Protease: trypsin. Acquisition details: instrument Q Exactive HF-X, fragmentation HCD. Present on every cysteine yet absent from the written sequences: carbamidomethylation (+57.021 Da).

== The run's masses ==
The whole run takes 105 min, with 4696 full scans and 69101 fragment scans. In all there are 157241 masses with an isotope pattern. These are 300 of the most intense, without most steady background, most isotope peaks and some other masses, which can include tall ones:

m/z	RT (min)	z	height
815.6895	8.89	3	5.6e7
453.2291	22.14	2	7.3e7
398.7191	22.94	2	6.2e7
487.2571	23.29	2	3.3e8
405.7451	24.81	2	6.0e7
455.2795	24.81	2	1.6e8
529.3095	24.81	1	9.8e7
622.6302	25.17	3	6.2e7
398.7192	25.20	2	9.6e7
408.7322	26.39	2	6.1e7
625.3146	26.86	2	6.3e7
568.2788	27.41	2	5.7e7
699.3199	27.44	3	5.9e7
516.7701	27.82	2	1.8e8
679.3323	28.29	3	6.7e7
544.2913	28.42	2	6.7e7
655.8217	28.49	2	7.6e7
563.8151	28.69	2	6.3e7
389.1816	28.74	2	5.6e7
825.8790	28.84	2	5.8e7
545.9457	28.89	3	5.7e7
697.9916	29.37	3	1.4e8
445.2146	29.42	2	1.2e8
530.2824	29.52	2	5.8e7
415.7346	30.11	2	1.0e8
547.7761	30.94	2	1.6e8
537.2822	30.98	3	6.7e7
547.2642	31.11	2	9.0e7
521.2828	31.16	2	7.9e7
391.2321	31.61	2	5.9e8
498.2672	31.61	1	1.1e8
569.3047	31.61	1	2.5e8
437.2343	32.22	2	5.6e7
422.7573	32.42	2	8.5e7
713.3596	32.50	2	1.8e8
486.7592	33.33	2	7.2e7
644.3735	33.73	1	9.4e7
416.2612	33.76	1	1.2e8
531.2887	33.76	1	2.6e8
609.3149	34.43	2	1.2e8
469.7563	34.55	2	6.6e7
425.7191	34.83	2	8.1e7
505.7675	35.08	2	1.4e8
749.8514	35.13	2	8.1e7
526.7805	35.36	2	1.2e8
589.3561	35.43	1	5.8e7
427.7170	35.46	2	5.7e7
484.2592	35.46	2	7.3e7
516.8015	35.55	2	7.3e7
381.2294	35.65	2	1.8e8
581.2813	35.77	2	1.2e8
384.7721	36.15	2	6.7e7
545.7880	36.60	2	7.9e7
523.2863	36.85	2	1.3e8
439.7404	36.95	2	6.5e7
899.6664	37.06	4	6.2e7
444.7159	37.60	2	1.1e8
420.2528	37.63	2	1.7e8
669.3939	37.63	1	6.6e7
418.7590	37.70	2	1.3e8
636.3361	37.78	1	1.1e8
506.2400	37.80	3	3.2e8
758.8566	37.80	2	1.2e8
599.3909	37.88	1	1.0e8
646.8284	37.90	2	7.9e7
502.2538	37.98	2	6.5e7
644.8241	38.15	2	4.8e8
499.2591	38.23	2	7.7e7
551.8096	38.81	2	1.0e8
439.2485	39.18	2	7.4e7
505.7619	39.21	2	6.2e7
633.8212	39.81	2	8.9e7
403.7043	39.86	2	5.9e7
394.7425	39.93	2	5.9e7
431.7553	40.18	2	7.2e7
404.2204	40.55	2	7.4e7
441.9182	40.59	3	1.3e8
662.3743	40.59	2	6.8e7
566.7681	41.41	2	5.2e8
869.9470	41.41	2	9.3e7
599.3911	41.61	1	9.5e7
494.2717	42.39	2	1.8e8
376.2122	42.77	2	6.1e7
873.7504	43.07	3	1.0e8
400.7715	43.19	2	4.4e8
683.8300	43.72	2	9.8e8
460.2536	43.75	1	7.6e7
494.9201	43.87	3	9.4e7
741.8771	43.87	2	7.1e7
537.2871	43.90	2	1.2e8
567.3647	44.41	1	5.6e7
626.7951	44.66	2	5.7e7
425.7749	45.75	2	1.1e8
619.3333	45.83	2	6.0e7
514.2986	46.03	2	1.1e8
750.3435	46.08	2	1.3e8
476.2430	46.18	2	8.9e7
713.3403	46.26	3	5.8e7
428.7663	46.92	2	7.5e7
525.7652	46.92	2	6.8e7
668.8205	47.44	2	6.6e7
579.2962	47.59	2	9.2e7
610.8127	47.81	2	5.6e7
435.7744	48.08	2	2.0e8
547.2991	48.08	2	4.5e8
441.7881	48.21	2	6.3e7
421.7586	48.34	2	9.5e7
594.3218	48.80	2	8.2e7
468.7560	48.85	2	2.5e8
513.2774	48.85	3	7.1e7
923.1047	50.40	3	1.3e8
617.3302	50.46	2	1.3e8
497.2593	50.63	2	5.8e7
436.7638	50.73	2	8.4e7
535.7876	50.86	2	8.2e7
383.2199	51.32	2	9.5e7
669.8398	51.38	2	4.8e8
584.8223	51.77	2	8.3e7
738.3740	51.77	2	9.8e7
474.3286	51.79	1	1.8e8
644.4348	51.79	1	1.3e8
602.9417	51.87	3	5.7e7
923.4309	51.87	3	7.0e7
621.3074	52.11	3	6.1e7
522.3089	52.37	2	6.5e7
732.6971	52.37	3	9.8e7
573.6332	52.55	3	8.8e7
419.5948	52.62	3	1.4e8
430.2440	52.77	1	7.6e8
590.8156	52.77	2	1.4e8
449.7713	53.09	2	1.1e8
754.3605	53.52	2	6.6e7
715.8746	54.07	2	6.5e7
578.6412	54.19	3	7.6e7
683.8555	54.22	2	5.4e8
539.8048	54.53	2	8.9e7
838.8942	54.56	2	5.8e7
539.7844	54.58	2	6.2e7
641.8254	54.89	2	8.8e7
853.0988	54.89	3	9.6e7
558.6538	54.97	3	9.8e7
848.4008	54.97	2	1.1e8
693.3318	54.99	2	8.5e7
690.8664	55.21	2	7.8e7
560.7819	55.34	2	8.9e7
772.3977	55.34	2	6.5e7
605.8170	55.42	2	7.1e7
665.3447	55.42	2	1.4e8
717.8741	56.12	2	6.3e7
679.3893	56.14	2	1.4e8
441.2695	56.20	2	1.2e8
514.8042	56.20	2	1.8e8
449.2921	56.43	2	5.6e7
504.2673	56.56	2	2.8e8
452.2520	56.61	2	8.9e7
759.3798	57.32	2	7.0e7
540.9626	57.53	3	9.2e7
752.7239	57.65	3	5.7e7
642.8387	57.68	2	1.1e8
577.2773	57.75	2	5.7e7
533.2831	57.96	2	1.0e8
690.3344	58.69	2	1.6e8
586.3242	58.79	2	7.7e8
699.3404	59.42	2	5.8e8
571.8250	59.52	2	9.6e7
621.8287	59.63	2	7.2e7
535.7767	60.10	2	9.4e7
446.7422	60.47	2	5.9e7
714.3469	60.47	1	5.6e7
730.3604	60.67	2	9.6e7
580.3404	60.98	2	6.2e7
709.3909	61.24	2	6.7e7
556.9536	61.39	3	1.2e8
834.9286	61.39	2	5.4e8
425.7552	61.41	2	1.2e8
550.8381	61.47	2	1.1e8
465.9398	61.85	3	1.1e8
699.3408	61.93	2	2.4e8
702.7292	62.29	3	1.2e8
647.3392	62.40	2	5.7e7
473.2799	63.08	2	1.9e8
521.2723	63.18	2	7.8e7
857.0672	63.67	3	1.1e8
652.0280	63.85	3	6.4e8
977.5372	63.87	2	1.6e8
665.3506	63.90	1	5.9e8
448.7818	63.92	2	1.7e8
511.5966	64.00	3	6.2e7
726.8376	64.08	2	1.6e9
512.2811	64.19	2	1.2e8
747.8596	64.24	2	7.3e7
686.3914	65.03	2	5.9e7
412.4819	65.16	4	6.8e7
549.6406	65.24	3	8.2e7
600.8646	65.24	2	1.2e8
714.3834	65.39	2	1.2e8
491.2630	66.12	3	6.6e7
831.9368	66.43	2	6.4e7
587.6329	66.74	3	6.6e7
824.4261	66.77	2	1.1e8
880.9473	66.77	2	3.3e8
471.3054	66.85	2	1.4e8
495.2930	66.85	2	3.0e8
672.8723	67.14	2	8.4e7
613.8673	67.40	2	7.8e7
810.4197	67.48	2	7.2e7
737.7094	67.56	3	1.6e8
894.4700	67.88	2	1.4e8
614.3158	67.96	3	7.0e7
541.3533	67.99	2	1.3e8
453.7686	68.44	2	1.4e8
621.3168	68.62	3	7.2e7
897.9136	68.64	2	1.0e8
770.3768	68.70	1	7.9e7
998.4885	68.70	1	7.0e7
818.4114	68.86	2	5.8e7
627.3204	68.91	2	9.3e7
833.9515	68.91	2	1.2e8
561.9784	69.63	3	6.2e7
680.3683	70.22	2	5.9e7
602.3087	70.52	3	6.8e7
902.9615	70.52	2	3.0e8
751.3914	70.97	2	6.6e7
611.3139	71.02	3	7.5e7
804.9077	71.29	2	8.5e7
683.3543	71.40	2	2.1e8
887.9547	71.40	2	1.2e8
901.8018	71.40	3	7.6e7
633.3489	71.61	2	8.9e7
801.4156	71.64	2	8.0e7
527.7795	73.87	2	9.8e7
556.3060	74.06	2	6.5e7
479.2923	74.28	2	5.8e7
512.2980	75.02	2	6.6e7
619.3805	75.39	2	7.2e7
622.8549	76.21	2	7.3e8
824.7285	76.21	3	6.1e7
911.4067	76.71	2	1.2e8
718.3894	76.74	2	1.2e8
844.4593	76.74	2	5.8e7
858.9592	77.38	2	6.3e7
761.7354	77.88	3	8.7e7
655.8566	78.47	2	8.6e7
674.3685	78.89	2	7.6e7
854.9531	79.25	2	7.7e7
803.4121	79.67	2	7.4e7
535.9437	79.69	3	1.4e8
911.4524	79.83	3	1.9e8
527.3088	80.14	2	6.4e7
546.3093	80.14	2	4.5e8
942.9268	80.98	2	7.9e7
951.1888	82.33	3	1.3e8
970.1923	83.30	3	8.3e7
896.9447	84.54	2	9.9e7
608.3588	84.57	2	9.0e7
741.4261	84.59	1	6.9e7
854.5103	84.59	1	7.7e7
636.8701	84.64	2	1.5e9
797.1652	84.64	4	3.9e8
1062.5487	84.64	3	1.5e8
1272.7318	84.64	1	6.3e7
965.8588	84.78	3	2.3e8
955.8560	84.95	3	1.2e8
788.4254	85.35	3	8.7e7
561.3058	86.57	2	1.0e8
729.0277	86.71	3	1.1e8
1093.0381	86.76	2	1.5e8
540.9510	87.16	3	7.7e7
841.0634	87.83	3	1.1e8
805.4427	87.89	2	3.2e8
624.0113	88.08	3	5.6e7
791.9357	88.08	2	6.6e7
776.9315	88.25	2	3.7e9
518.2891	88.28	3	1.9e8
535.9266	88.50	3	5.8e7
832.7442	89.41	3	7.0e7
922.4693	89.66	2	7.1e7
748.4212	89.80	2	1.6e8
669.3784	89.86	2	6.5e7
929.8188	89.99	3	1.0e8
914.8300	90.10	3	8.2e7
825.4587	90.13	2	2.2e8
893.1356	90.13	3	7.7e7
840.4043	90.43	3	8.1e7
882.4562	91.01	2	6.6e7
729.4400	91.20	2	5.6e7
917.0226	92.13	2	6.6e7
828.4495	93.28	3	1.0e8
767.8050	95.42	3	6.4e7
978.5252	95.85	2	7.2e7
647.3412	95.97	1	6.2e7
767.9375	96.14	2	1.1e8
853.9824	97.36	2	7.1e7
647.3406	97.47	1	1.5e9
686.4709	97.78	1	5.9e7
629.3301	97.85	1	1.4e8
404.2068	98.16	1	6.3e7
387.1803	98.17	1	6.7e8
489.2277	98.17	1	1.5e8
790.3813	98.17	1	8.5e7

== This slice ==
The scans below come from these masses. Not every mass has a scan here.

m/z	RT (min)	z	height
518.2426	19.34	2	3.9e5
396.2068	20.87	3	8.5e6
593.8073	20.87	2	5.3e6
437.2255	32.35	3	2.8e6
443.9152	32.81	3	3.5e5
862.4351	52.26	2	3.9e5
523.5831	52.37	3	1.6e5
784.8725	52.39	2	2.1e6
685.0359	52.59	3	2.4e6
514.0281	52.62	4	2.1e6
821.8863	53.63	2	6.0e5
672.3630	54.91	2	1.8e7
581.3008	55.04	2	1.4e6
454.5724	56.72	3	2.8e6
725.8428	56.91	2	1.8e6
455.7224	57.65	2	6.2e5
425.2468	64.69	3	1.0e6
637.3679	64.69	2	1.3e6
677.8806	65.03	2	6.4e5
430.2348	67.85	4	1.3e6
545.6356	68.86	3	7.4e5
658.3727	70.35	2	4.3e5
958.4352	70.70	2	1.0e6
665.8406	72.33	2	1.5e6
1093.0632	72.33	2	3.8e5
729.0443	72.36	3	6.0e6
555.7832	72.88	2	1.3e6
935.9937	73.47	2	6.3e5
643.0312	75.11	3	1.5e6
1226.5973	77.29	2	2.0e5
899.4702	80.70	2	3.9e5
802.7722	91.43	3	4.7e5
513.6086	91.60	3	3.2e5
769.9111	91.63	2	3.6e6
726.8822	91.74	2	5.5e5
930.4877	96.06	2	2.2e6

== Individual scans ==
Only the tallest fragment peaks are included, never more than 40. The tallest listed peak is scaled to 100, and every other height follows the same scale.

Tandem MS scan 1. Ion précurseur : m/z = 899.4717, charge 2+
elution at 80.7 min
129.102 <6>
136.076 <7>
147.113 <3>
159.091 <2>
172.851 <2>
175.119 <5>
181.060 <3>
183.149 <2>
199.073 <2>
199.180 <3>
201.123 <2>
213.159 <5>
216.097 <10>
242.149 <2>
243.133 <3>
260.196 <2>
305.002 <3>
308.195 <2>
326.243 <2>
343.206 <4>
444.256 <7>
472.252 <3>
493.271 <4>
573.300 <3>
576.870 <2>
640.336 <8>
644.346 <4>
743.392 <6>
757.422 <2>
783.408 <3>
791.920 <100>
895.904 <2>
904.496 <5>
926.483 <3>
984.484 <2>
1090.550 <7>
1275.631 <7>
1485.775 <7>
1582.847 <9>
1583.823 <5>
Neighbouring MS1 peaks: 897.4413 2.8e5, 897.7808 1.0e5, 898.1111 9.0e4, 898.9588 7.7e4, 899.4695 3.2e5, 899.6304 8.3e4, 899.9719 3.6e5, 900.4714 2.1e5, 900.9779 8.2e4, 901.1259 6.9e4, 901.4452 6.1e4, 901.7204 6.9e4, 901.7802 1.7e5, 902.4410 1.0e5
Best hit: SQPPIGQWFIAE(me)SPAR, very weak
Ions assigned:
y1 175.119
y3 343.206
y5 573.300
y6 644.346
y7 757.422
y8 904.496
y9 1090.550
y11 1275.631
y13 1485.775
y13^2+ 743.392
y14 1582.847
y14^2+ 791.920
b2 216.097
y14-17^2+ 783.408
b2-17 199.073
internal PPI 308.195
immonium W 159.091

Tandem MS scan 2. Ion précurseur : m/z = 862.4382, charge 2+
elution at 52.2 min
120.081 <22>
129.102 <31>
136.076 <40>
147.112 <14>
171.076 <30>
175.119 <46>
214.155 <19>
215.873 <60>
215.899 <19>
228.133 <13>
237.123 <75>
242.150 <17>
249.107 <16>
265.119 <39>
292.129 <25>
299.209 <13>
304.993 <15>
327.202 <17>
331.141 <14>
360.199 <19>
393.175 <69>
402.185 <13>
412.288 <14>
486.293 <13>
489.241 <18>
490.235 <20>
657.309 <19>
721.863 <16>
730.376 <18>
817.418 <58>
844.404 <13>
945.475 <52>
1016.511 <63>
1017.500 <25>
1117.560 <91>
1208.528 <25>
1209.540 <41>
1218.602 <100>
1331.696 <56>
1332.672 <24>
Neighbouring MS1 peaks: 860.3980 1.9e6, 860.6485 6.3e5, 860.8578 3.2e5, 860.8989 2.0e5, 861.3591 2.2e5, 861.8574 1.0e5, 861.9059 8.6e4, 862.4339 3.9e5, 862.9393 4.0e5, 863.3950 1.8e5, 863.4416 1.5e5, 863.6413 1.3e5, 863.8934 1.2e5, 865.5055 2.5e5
Best hit: TYQLTTAQSQLENAR, very strong
Ions assigned:
y1 175.119
y3 360.199
y4 489.241
y6 730.376
y7 817.418
y8 945.475
y9 1016.511
y10 1117.560
y11 1218.602
y12 1331.696
b2 265.119
b3 393.175
y13-17^2+ 721.863
a2 237.123
internal QL-28 214.155
internal QL 242.150
internal YQ 292.129
immonium Y 136.076

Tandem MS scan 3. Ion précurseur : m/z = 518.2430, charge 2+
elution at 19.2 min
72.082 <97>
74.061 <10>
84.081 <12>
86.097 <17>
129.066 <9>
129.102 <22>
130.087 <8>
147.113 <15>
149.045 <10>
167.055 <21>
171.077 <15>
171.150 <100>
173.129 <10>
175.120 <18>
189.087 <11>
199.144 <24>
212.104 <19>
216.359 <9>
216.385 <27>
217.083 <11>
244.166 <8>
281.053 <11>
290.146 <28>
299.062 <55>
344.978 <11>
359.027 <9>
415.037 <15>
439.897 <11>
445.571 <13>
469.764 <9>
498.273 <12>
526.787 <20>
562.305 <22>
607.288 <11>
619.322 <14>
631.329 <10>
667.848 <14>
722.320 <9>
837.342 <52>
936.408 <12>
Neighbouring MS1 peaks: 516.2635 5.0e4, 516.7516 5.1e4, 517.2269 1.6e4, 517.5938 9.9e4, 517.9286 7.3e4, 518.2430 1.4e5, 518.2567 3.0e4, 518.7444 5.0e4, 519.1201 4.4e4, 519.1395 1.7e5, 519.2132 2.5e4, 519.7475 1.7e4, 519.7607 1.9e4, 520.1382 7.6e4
Best hit: VVDEM(ox)DGVR, moderate
Ions assigned:
y1 175.120
y6 722.320
y7 837.342
y8 936.408
b2 199.144
a2 171.150
immonium V 72.082

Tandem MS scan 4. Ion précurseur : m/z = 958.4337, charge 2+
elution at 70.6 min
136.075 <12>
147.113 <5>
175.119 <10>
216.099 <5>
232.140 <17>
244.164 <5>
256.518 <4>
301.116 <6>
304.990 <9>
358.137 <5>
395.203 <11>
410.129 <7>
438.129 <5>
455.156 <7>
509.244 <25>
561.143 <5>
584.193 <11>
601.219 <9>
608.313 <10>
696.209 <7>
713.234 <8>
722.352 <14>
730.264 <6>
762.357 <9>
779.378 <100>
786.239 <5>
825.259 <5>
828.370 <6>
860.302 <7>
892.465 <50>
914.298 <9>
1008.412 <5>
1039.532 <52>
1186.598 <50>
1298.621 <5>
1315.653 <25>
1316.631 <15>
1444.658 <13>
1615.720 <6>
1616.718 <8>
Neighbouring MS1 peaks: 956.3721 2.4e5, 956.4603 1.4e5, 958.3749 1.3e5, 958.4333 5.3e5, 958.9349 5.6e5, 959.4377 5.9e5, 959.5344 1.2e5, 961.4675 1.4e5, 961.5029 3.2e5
Best hit: DANGNEEFFIGNVNYGR, very strong
Ions assigned:
y1 175.119
y2 232.140
y3 395.203
y4 509.244
y5 608.313
y6 722.352
y7 779.378
y8 892.465
y9 1039.532
y10 1186.598
y11 1315.653
y12 1444.658
y14 1615.720
b3 301.116
b4 358.137
b6 601.219
b7 730.264
y7-17 762.357
y11-17 1298.621
b5-17 455.156
b6-17 584.193
b7-17 713.234
b8-17 860.302
immonium Y 136.075
y14 isotope 1616.718

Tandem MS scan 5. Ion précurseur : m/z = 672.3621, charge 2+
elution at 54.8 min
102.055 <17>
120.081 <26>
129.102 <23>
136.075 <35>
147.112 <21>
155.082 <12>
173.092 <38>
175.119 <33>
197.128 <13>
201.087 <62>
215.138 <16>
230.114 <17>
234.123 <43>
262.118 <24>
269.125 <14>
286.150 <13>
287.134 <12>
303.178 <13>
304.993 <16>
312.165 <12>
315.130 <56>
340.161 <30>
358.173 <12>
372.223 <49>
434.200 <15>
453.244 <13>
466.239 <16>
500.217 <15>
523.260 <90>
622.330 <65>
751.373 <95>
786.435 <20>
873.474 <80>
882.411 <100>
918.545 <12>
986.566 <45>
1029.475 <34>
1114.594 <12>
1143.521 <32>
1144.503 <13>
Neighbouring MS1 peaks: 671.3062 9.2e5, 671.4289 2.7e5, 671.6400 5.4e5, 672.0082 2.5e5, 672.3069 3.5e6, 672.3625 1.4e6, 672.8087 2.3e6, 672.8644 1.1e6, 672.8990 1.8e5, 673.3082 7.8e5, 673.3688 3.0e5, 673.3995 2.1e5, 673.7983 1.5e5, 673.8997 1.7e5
Best hit: AGTGALSLSVDGPAK, very strong
Ions assigned:
y1 147.112
y4 372.223
y8 786.435
y9 873.474
y10 986.566
y12 1114.594
b3 230.114
b4 287.134
b5 358.173
y1-18 129.102
b4-18 269.125
b5-18 340.161
b6-18 453.244
Further peaks fit a co-eluting peptide: AENFMEVGYQR, charge 2, m/z 672.31; its peaks: y1 175.119, b2 201.087, y2 303.178, b3 315.130, y3 466.239, y4 523.260, y5 622.330, y6 751.373, y7 882.411, y8 1029.475, y9 1143.521

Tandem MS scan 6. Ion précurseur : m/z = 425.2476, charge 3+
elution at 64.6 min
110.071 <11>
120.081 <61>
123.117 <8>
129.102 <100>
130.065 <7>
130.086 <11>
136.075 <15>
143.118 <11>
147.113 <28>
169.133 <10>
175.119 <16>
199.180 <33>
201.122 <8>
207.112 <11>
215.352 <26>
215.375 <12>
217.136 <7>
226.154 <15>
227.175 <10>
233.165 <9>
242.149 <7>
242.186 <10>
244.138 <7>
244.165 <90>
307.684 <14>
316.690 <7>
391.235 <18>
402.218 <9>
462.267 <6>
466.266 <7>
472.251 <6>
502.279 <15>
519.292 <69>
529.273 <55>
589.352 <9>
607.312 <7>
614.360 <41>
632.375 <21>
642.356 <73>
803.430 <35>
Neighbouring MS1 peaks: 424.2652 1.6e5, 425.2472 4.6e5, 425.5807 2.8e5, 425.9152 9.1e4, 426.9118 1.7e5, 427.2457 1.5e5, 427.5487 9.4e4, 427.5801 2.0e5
Best hit: SRVEGLLGAFPK, very strong
Ions assigned:
y1 147.113
y2 244.165
y3 391.235
y4 462.267
y5 519.292
y6 632.375
y6^2+ 316.690
y9^2+ 466.266
b2 244.138
b4 472.251
b5 529.273
b6 642.356
y1-18 129.102
y1-17 130.086
y2-18 226.154
a6 614.360
internal LL-28 199.180
internal LL 227.175
internal LGA 242.149
immonium F 120.081

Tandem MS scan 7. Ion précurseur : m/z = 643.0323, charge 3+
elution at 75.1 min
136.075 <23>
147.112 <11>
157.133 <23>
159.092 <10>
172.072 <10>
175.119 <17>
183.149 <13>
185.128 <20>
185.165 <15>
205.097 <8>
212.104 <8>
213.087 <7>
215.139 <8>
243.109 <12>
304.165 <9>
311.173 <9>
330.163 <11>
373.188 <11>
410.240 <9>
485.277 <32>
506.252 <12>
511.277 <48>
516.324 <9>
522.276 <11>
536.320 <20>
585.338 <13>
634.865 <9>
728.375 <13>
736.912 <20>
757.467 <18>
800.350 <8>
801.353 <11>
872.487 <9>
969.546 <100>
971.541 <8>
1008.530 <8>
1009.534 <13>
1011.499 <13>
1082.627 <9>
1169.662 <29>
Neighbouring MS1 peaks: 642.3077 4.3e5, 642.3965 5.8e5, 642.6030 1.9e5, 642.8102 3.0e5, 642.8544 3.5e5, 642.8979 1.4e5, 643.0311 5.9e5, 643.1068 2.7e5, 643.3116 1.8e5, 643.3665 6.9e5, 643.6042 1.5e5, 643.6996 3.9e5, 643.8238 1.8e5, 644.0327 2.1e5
Best hit: LAGNVGFVSLPDQLVNKR, very strong
Ions assigned:
y1 175.119
y4 516.324
y6 757.467
y7 872.487
y8 969.546
y8^2+ 485.277
y9 1082.627
y10 1169.662
y10^2+ 585.338
y11^2+ 634.865
y13^2+ 736.912
b2 185.128
a2 157.133
internal GN 172.072
internal GF 205.097
internal PD 213.087
internal AGN 243.109
internal VGF 304.165

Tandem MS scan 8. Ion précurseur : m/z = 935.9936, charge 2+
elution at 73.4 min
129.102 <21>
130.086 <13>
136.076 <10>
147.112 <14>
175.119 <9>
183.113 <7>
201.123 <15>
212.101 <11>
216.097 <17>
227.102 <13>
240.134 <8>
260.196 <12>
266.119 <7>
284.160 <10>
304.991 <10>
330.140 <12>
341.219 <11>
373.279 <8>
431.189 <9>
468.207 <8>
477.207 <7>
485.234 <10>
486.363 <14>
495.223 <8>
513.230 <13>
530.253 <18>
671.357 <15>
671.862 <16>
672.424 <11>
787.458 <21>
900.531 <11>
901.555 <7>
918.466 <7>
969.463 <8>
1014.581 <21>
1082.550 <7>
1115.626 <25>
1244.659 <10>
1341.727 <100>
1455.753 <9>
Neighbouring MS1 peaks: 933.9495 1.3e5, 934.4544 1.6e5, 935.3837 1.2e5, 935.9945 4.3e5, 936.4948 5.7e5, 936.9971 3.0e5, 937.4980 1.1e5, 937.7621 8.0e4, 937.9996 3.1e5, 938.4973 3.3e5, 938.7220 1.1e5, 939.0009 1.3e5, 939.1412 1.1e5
Best hit: VTTNNPETNIDADLLLK, very strong
Ions assigned:
y1 147.112
y2 260.196
y3 373.279
y4 486.363
y6 672.424
y7 787.458
y8 900.531
y9 1014.581
y10 1115.626
y11 1244.659
y12 1341.727
y12^2+ 671.357
y13 1455.753
b2 201.123
b5 530.253
y1-18 129.102
y1-17 130.086
b2-18 183.113
b3-18 284.160
b5-17 513.230
internal NP 212.101
internal TN 216.097
internal PE 227.102
internal TNN 330.140
internal TTNN 431.189
y12^2+ isotope 671.862

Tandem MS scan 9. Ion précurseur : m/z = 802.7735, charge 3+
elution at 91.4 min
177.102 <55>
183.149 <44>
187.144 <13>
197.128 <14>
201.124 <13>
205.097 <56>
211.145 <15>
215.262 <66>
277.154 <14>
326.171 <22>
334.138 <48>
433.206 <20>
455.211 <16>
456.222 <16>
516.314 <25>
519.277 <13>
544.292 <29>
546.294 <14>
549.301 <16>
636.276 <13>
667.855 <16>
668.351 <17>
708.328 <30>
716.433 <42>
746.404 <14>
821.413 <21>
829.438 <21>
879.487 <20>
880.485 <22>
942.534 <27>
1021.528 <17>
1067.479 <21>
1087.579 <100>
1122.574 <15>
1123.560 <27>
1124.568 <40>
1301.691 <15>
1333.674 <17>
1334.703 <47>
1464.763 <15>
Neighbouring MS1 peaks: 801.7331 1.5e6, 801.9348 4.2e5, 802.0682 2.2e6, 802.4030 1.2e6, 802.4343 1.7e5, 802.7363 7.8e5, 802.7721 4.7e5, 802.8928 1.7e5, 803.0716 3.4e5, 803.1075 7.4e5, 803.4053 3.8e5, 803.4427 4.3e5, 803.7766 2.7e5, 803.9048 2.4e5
Best hit: APLTSYPVIYTLPMLNIKEDK, strong
Ions assigned:
y4 519.277
y6 746.404
y9 1087.579
y9^2+ 544.292
y11 1301.691
y12 1464.763
b8 829.438
b9 942.534
Further peaks fit a co-eluting peptide: GFEVLYMTEPIDEYSIQQLK, charge 3, m/z 801.73; its peaks: b2 205.097, b3 334.138, b4 433.206, y4 516.314, b5 546.294, y6 716.433, y7 879.487, y9 1123.560

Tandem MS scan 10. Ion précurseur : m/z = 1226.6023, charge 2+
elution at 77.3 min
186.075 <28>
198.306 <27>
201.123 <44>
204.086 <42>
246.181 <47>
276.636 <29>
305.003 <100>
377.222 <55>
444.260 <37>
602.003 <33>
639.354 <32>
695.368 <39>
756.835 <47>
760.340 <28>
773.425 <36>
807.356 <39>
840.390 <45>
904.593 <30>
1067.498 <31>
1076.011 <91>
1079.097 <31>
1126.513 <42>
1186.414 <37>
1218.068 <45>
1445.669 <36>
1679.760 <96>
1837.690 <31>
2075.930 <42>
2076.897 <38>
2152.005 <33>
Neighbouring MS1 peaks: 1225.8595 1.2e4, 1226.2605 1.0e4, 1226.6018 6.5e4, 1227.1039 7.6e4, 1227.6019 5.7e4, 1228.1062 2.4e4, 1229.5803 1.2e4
Best hit: SITPLGGFPHYGEVNEDYVMVK, strong
Ions assigned:
y2 246.181
y3 377.222
y5 639.354
y12 1445.669
y14 1679.760
y14^2+ 840.390
y19^2+ 1076.011
b2 201.123
b8 773.425
y19-17^2+ 1067.498
precursor-17^2+ 1218.068

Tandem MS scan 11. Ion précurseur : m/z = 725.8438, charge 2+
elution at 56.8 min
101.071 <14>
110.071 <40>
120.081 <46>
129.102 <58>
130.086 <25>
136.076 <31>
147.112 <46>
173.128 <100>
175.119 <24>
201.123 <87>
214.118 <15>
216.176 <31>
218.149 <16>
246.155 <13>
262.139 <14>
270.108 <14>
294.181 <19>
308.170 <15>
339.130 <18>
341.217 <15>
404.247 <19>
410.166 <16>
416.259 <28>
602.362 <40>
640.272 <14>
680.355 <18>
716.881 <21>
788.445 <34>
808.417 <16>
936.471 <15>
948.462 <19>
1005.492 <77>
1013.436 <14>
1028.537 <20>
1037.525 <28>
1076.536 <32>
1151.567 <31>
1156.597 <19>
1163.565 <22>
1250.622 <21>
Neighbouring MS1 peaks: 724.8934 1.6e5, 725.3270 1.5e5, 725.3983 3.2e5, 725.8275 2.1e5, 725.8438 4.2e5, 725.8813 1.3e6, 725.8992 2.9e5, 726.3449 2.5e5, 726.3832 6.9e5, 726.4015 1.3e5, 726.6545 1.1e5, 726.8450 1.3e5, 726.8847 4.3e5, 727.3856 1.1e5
Best hit: EGTSAGCWSVGLAR, very strong
Ions assigned:
y1 175.119
y2 246.155
y4 416.259
y6 602.362
y7 788.445
y8 948.462
y9 1005.492
y10 1076.536
y11 1163.565
b3-18 270.108
internal VGLA 341.217

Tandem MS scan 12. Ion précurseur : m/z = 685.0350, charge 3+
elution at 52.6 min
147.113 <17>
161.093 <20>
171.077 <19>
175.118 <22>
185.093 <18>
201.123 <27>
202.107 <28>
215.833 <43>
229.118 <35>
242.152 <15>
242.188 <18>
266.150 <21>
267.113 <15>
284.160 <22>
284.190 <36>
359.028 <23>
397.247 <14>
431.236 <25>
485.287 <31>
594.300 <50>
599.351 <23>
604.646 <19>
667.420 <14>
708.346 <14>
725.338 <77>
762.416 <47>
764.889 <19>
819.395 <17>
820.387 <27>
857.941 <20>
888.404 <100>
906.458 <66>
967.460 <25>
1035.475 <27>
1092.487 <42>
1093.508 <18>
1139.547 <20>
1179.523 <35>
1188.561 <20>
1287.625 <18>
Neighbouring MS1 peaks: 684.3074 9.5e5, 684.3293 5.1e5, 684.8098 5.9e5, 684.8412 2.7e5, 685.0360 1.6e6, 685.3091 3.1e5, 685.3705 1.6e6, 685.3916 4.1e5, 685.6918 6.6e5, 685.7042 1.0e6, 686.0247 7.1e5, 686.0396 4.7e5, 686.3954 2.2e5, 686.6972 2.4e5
Best hit: IKPSVLQVECHPYLNQK, very strong
Ions assigned:
y1 147.113
y6 762.416
y9 1188.561
y10 1287.625
y11^2+ 708.346
y12^2+ 764.889
y14^2+ 857.941
y15^2+ 906.458
y15^3+ 604.646
b2 242.188
internal PSV-18 266.150
internal PSV 284.160
internal PSVL 397.247

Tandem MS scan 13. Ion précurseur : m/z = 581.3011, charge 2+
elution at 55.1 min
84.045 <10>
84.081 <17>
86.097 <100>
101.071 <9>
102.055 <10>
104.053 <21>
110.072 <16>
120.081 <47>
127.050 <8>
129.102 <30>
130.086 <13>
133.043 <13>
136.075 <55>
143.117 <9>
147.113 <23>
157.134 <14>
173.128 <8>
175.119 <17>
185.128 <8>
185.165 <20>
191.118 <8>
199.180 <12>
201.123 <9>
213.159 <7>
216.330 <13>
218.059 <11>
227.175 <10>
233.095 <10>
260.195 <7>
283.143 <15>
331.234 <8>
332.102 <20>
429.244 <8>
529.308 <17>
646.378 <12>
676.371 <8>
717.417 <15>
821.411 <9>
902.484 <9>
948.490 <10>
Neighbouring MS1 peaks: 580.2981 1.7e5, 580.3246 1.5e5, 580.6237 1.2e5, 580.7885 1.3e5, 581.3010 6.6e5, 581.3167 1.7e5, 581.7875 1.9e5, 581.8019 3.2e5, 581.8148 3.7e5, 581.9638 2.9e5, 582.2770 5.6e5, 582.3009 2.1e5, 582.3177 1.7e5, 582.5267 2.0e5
Best hit: CGNLASDIALK, very strong
Ions assigned:
y1 147.113
y2 260.195
y3 331.234
y6 646.378
y7 717.417
b2 218.059
b3 332.102
y1-18 129.102
y1-17 130.086
a1 133.043
immonium K-17 84.081
immonium L/I 86.097

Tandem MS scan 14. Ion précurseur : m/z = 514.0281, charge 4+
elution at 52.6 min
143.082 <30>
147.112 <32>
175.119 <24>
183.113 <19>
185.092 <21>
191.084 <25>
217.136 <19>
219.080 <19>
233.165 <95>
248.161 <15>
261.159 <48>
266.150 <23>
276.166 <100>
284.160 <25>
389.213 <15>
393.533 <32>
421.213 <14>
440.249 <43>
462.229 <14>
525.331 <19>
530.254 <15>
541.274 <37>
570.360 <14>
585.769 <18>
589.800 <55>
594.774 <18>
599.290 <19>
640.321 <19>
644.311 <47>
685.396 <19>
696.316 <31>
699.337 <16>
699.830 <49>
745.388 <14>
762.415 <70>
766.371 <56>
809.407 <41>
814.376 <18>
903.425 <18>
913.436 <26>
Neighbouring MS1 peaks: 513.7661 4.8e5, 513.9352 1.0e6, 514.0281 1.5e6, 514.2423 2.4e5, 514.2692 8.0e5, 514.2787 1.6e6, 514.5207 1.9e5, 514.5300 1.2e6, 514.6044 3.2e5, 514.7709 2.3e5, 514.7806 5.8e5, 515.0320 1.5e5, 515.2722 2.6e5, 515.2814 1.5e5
Best hit: IKPSVLQVECHPYLNQK, strong
Ions assigned:
y1 147.112
y3 389.213
y6 762.415
y8^2+ 530.254
y9^2+ 594.774
y10^2+ 644.311
y6-17 745.388
y9-18^2+ 585.769
y11-18^2+ 699.337
y11-17^2+ 699.830
internal PSV-18 266.150
internal PSV 284.160

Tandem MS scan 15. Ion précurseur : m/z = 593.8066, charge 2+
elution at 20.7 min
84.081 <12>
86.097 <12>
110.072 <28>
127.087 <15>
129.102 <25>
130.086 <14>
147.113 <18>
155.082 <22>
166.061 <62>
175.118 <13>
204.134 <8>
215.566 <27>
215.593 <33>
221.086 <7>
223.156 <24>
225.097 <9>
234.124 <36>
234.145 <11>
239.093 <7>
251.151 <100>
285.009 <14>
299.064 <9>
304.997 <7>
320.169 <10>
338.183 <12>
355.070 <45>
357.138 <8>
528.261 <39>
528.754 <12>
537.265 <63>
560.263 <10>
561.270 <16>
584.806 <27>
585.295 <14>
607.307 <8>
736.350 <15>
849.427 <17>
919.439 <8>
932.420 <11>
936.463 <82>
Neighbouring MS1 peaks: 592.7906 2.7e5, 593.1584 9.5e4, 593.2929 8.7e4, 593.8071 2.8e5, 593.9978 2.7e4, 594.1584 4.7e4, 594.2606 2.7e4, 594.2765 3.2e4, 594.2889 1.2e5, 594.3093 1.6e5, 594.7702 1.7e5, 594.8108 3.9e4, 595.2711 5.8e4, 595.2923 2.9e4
Best hit: IHSIESTNASK, very strong
Ions assigned:
y1 147.113
y2 234.145
y6 607.307
y7 736.350
y8 849.427
y9 936.463
y10^2+ 537.265
b2 251.151
b3 338.183
y1-18 129.102
y1-17 130.086
y9-17 919.439
y10-18^2+ 528.261
y10-17^2+ 528.754
b3-18 320.169
a2 223.156
precursor-18^2+ 584.806
precursor-17^2+ 585.295
internal HS 225.097
immonium K-17 84.081
immonium L/I 86.097
immonium H 110.072

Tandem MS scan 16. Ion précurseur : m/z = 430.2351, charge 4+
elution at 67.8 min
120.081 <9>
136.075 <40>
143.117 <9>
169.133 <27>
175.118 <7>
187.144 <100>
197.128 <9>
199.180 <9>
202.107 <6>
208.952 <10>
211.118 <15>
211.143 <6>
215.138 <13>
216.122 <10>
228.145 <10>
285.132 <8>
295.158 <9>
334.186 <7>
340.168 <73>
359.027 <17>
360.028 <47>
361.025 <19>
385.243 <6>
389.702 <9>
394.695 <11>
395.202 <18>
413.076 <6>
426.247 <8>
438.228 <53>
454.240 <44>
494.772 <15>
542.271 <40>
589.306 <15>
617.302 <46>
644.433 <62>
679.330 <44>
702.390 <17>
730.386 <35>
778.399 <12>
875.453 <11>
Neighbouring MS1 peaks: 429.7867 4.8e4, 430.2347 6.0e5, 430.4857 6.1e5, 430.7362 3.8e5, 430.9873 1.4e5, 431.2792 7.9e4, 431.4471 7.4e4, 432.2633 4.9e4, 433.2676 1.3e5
Best hit: no reliable match

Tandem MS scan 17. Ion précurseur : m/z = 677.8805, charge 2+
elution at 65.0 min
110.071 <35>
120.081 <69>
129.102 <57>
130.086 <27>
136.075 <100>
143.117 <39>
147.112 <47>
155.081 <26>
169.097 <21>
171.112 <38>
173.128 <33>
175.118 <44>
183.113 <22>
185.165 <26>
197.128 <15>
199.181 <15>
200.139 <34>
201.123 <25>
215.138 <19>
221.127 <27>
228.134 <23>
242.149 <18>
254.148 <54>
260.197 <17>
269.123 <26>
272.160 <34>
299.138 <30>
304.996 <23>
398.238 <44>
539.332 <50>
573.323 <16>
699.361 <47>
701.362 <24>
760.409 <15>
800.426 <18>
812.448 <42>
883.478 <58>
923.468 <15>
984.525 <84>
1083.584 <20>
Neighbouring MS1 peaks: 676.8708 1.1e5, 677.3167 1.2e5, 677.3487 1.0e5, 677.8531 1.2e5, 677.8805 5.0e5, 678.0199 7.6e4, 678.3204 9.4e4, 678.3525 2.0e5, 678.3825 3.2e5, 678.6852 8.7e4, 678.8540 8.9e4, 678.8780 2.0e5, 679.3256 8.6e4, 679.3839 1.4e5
Best hit: GITVTAICPGPIR, very strong
Ions assigned:
y1 175.118
y5 539.332
y6 699.361
y7 812.448
y8 883.478
y9 984.525
y10 1083.584
b2 171.112
b3 272.160
b3-18 254.148
a2 143.117

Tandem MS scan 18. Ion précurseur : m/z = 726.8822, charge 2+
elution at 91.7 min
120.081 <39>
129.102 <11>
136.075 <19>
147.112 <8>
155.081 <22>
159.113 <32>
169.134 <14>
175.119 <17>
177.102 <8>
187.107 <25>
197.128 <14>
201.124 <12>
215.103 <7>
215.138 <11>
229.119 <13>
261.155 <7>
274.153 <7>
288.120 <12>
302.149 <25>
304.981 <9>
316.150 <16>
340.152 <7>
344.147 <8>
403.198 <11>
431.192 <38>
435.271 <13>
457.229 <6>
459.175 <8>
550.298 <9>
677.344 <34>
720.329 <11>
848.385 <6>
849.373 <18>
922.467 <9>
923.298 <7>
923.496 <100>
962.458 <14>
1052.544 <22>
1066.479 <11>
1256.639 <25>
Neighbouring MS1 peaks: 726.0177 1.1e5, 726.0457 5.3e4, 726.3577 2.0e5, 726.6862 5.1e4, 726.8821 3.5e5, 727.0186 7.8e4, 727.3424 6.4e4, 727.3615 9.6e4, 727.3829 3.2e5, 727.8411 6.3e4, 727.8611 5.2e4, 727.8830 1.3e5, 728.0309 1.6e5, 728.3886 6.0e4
Best hit: VPGFEPYLDFLR, very strong
Ions assigned:
y1 175.119
y3 435.271
y4 550.298
y7 923.496
y8 1052.544
y10 1256.639
y11^2+ 677.344
b2 197.128
a2 169.134
internal PG 155.081
internal LD-28 201.124
internal LD 229.119
internal PGF 302.149
internal PGFE 431.192
immonium F 120.081
immonium Y 136.075

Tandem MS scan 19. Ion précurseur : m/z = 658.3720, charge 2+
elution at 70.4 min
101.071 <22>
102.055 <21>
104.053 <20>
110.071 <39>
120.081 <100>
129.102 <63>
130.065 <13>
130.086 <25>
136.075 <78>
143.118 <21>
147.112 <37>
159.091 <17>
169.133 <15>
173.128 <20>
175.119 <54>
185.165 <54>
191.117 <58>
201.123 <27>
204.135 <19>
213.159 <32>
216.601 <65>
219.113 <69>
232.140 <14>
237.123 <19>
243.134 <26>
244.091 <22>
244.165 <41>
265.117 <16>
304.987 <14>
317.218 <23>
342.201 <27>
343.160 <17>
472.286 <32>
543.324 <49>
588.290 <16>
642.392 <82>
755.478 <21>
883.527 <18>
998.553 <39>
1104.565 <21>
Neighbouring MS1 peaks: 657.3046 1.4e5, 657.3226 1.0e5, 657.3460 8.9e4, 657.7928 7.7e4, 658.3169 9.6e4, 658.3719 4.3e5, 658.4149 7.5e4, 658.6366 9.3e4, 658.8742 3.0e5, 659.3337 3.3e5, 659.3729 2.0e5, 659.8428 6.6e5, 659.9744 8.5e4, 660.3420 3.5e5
Best hit: AFVDQIVAPSIR, very strong
Ions assigned:
y1 175.119
y4 472.286
y5 543.324
y6 642.392
y7 755.478
y8 883.527
y9 998.553
b2 219.113
a2 191.117
internal VDQ 343.160
immonium Q 101.071
immonium F 120.081

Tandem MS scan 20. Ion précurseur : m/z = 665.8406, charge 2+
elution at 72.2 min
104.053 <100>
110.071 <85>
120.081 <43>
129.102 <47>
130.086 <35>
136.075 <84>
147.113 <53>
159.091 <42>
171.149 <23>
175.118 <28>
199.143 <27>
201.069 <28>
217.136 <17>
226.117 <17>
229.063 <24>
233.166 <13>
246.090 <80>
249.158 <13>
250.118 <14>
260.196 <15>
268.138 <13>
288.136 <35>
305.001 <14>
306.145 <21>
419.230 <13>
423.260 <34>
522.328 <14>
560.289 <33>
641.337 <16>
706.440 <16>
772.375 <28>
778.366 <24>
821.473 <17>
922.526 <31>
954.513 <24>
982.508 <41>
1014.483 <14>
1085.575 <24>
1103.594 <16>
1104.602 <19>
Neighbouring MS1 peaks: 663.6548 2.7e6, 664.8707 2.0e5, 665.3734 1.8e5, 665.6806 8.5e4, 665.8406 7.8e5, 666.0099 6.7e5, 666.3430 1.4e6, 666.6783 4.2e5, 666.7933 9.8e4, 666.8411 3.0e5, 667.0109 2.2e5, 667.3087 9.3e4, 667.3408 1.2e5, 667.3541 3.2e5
Best hit: MNYTDAIVYLK, very strong
Ions assigned:
y1 147.113
y2 260.196
y3 423.260
y4 522.328
y6 706.440
y7 821.473
y8 922.526
y9 1085.575
b2 246.090
y1-18 129.102
y1-17 130.086
b2-17 229.063
immonium M 104.053
immonium Y 136.075

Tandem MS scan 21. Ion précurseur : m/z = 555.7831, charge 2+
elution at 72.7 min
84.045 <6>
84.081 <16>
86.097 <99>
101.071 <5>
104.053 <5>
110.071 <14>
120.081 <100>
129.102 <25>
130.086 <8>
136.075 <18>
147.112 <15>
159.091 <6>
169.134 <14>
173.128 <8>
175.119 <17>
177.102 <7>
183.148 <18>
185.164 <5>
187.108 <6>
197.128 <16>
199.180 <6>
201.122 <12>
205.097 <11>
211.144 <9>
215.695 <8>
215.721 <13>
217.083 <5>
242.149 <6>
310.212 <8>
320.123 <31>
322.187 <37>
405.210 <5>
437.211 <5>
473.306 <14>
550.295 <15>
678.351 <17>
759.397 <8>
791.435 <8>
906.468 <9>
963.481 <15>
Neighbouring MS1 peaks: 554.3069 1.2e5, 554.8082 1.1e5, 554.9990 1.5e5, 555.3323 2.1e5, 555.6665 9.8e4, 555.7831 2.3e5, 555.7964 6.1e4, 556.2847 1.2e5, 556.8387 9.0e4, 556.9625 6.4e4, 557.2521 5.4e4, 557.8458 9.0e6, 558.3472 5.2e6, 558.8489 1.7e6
Best hit: FGDLQLDFR, very strong
Ions assigned:
y1 175.119
y2 322.187
y3 437.211
y4 550.295
y5 678.351
y6 791.435
y7 906.468
y8 963.481
b2 205.097
b3 320.123
a2 177.102
internal LQ 242.149
immonium Q-17 84.045
immonium L/I 86.097
immonium Q 101.071
immonium F 120.081

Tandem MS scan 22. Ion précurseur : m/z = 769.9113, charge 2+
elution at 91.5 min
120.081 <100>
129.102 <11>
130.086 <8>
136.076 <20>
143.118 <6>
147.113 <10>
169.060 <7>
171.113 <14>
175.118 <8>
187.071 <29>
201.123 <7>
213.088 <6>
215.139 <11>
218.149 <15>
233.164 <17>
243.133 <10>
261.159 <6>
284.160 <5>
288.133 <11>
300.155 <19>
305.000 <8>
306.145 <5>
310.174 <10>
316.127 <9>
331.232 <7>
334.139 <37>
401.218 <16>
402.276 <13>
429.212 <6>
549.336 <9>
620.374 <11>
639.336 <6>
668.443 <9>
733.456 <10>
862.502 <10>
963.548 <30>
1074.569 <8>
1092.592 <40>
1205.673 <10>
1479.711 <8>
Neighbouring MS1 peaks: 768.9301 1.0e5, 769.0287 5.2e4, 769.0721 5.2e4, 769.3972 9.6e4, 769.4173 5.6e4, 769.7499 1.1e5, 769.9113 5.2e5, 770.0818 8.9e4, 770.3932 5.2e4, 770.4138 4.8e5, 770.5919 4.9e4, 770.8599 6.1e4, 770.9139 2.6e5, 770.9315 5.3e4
Best hit: EGFIETELAFALAK, very strong
Ions assigned:
y1 147.113
y2 218.149
y3 331.232
y5 549.336
y6 620.374
y7 733.456
y8 862.502
y9 963.548
y10 1092.592
y11 1205.673
b2 187.071
b3 334.139
y1-18 129.102
y1-17 130.086
y2-17 201.123
y10-18 1074.569
b2-18 169.060
b3-18 316.127
b4-18 429.212
a3 306.145
internal IE-28 215.139
internal FI-28 233.164
internal IE 243.133
internal FI 261.159
immonium F 120.081

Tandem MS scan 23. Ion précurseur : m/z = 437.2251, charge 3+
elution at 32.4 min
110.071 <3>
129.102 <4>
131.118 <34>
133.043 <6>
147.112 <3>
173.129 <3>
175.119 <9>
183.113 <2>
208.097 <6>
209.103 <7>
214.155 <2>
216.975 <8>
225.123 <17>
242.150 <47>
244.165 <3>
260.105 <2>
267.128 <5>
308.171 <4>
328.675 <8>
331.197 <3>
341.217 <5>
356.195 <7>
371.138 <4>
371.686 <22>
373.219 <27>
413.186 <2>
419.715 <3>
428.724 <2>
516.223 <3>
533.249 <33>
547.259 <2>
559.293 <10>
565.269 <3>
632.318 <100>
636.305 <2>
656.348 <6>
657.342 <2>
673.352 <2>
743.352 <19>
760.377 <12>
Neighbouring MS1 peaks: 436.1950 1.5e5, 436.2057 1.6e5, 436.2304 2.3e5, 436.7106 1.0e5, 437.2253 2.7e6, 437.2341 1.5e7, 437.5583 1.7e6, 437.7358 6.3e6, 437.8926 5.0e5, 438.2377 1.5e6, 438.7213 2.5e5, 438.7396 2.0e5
Best hit: AHVSSTAPPMSPK, strong
Ions assigned:
y1 147.112
y2 244.165
y3 331.197
y5 559.293
y6 656.348
y6^2+ 328.675
b2 209.103
b3 308.171
y1-18 129.102
b6-18 565.269
b7-18 636.305
immonium H 110.071

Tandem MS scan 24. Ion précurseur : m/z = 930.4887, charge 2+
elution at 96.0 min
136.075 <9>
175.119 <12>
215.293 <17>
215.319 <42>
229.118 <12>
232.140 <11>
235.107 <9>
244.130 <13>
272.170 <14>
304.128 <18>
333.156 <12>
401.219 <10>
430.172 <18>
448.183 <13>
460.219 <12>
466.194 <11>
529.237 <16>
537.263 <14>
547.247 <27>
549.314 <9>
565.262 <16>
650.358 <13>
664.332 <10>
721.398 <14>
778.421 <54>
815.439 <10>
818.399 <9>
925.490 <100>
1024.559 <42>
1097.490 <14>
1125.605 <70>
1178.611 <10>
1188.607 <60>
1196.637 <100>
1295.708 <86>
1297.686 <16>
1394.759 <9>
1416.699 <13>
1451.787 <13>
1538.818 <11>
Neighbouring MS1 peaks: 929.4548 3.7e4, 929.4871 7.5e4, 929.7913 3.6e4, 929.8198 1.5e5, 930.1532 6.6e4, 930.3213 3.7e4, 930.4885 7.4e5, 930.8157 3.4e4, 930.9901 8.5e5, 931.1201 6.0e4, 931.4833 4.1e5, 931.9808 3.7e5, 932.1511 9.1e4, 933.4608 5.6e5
Best hit: SSFSGVVATVFGATGFLGR, very strong
Ions assigned:
y1 175.119
y2 232.140
y5 549.314
y6 650.358
y7 721.398
y8 778.421
y9 925.490
y10 1024.559
y11 1125.605
y12 1196.637
y13 1295.708
y14 1394.759
y15 1451.787
y16 1538.818
b5 466.194
b6 565.262
b7 664.332
y12-18 1178.611
b3-18 304.128
b5-18 448.183
b6-18 547.247
b9-18 818.399
a6 537.263
internal SF 235.107
internal SGV 244.130

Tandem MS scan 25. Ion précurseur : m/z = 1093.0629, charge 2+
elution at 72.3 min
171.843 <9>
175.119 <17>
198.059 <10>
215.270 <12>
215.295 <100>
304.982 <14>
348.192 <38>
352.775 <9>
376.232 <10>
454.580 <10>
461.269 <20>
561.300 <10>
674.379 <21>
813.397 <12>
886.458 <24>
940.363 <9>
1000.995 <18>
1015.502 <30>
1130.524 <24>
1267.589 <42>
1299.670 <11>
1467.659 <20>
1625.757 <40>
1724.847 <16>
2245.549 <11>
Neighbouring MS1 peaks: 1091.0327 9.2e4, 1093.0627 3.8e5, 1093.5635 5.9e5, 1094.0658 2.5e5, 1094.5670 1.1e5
Best hit: LAYLVGTSIHDEPDISLADR, very strong
Ions assigned:
y1 175.119
y5 561.300
y6 674.379
y8 886.458
y9 1015.502
y10 1130.524
y11 1267.589
y15 1625.757
y15^2+ 813.397
y16 1724.847
y18^2+ 1000.995
b3 348.192
b4 461.269
b12 1299.670

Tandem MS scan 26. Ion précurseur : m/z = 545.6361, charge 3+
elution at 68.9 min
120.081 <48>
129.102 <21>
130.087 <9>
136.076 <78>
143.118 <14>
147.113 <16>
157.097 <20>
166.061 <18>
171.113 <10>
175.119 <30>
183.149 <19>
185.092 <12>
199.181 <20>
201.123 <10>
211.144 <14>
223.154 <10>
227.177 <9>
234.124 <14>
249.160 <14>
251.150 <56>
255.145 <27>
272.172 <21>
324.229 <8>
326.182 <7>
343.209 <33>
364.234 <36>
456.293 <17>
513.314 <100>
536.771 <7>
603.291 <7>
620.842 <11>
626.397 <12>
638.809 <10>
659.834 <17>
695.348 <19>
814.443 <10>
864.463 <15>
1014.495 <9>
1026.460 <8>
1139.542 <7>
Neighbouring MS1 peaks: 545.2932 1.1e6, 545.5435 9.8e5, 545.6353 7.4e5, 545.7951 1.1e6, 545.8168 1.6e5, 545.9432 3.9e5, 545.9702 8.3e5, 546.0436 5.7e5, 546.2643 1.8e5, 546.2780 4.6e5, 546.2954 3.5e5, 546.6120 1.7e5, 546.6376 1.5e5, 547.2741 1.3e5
Best hit: PSPILLGPHDFSNIK, moderate
Ions assigned:
y1 147.113
y9 1014.495
y11^2+ 620.842
b2 185.092
y1-18 129.102
y1-17 130.087
a2 157.097
immonium F 120.081

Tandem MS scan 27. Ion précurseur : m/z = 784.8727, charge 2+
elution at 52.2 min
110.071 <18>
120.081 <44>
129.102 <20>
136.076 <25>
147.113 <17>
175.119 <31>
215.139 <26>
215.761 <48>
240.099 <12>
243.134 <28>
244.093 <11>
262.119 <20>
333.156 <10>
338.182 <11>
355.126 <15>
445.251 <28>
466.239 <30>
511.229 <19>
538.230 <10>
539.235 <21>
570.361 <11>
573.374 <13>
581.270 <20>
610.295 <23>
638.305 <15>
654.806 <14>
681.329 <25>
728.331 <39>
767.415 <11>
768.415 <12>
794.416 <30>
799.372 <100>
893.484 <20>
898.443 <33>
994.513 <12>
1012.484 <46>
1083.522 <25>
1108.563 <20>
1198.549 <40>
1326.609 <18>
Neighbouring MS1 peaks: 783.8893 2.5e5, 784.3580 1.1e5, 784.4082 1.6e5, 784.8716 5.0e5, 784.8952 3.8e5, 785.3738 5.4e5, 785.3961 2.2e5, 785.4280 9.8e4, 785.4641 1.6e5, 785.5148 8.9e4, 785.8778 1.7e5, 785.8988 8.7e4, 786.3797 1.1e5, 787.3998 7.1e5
Best hit: LEQDANVAFDQYR, very strong
Ions assigned:
y1 175.119
y2 338.182
y3 466.239
y4 581.270
y5 728.331
y6 799.372
y7 898.443
y8 1012.484
y9 1083.522
y10 1198.549
y11 1326.609
b2 243.134
y11-18^2+ 654.806
a2 215.139
internal QD 244.093
immonium F 120.081
immonium Y 136.076

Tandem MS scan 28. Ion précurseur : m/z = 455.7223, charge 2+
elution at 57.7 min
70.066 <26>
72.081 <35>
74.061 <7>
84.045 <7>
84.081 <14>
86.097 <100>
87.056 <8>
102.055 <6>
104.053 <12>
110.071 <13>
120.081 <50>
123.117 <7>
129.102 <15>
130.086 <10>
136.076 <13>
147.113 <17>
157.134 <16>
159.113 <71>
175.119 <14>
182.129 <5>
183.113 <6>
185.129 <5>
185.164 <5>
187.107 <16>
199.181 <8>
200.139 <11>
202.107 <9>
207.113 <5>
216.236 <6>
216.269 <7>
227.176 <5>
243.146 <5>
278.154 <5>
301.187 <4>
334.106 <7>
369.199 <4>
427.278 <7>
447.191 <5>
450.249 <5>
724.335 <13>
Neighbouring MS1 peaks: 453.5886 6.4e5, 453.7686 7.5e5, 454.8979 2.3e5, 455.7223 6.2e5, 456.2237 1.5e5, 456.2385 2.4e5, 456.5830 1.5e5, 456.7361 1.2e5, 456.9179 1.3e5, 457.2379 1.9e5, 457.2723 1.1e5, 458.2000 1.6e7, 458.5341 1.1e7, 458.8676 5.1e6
Best hit: SVMSDLMK, strong
Ions assigned:
y1 147.113
y2 278.154
y6 724.335
b2 187.107
y1-18 129.102
y1-17 130.086
a2 159.113
internal MSD 334.106
internal MSDL 447.191
immonium V 72.081
immonium K-17 84.081
immonium L/I 86.097
immonium M 104.053

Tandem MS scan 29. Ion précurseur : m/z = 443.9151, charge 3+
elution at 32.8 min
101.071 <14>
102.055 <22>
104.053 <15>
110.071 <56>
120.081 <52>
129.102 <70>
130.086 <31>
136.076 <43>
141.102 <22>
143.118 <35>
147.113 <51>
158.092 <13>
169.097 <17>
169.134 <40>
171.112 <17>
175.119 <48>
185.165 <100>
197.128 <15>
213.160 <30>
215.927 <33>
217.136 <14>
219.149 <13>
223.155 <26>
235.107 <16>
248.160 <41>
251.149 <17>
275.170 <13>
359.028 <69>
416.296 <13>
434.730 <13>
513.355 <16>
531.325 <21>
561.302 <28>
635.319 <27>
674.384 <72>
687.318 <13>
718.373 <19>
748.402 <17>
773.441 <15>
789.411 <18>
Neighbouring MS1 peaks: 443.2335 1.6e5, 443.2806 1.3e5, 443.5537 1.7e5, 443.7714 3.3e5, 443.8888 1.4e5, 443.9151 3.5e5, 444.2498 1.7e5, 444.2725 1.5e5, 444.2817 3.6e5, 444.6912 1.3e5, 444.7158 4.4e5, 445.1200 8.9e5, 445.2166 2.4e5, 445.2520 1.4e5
Best hit: LMQNSTAAPIKR, strong
Ions assigned:
y1 175.119
y3 416.296
y4 513.355
y1-17 158.092
a2 217.136
immonium Q 101.071
immonium M 104.053

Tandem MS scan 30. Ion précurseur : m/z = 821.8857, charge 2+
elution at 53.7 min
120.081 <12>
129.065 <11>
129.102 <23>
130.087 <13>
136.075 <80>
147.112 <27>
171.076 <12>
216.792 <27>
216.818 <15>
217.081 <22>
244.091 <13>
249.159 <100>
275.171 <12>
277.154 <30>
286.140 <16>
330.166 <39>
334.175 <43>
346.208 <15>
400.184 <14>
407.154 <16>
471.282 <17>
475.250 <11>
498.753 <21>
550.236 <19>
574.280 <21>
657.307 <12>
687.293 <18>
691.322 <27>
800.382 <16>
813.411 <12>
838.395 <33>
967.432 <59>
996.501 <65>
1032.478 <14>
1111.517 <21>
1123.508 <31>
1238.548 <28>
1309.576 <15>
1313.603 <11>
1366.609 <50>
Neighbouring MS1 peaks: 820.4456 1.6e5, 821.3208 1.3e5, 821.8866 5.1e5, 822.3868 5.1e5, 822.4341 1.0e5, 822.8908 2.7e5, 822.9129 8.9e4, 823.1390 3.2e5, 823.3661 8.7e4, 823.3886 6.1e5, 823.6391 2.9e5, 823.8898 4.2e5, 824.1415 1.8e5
Best hit: IYGADGVEFSEEAQK, very strong
Ions assigned:
y1 147.112
y2 275.171
y3 346.208
y4 475.250
y6 691.322
y7 838.395
y8 967.432
y11 1238.548
y12 1309.576
y13 1366.609
b2 277.154
b3 334.175
y1-18 129.102
y1-17 130.087
a2 249.159
internal GA 129.065
internal SE 217.081
internal GAD 244.091
internal GVE 286.140
internal YGAD 407.154
immonium F 120.081
immonium Y 136.075

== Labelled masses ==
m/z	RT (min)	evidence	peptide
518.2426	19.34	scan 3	VVDEM(ox)DGVR (uncertain)
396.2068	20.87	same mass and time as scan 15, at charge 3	IHSIESTNASK
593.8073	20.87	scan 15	IHSIESTNASK
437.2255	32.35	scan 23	AHVSSTAPPMSPK
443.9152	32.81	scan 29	LMQNSTAAPIKR
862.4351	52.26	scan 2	TYQLTTAQSQLENAR
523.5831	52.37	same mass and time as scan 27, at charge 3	LEQDANVAFDQYR
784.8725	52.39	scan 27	LEQDANVAFDQYR
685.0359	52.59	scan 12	IKPSVLQVECHPYLNQK
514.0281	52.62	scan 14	IKPSVLQVECHPYLNQK
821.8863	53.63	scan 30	IYGADGVEFSEEAQK
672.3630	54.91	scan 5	AGTGALSLSVDGPAK
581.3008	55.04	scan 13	CGNLASDIALK
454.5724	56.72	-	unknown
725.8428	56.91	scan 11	EGTSAGCWSVGLAR
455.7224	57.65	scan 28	SVMSDLMK
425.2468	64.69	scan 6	SRVEGLLGAFPK
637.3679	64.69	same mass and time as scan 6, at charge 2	SRVEGLLGAFPK
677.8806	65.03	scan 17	GITVTAICPGPIR
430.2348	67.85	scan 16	unknown
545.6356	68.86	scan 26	PSPILLGPHDFSNIK (uncertain)
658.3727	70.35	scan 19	AFVDQIVAPSIR
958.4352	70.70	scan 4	DANGNEEFFIGNVNYGR
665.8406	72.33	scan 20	MNYTDAIVYLK
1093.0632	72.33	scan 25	LAYLVGTSIHDEPDISLADR
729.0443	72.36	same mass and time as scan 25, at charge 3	LAYLVGTSIHDEPDISLADR
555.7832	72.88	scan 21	FGDLQLDFR
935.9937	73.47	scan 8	VTTNNPETNIDADLLLK
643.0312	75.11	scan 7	LAGNVGFVSLPDQLVNKR
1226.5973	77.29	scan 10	SITPLGGFPHYGEVNEDYVMVK
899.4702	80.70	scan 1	SQPPIGQWFIAE(me)SPAR (only a guess)
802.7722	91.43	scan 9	APLTSYPVIYTLPMLNIKEDK
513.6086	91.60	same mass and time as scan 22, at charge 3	EGFIETELAFALAK
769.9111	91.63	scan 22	EGFIETELAFALAK
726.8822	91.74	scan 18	VPGFEPYLDFLR
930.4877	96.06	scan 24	SSFSGVVATVFGATGFLGR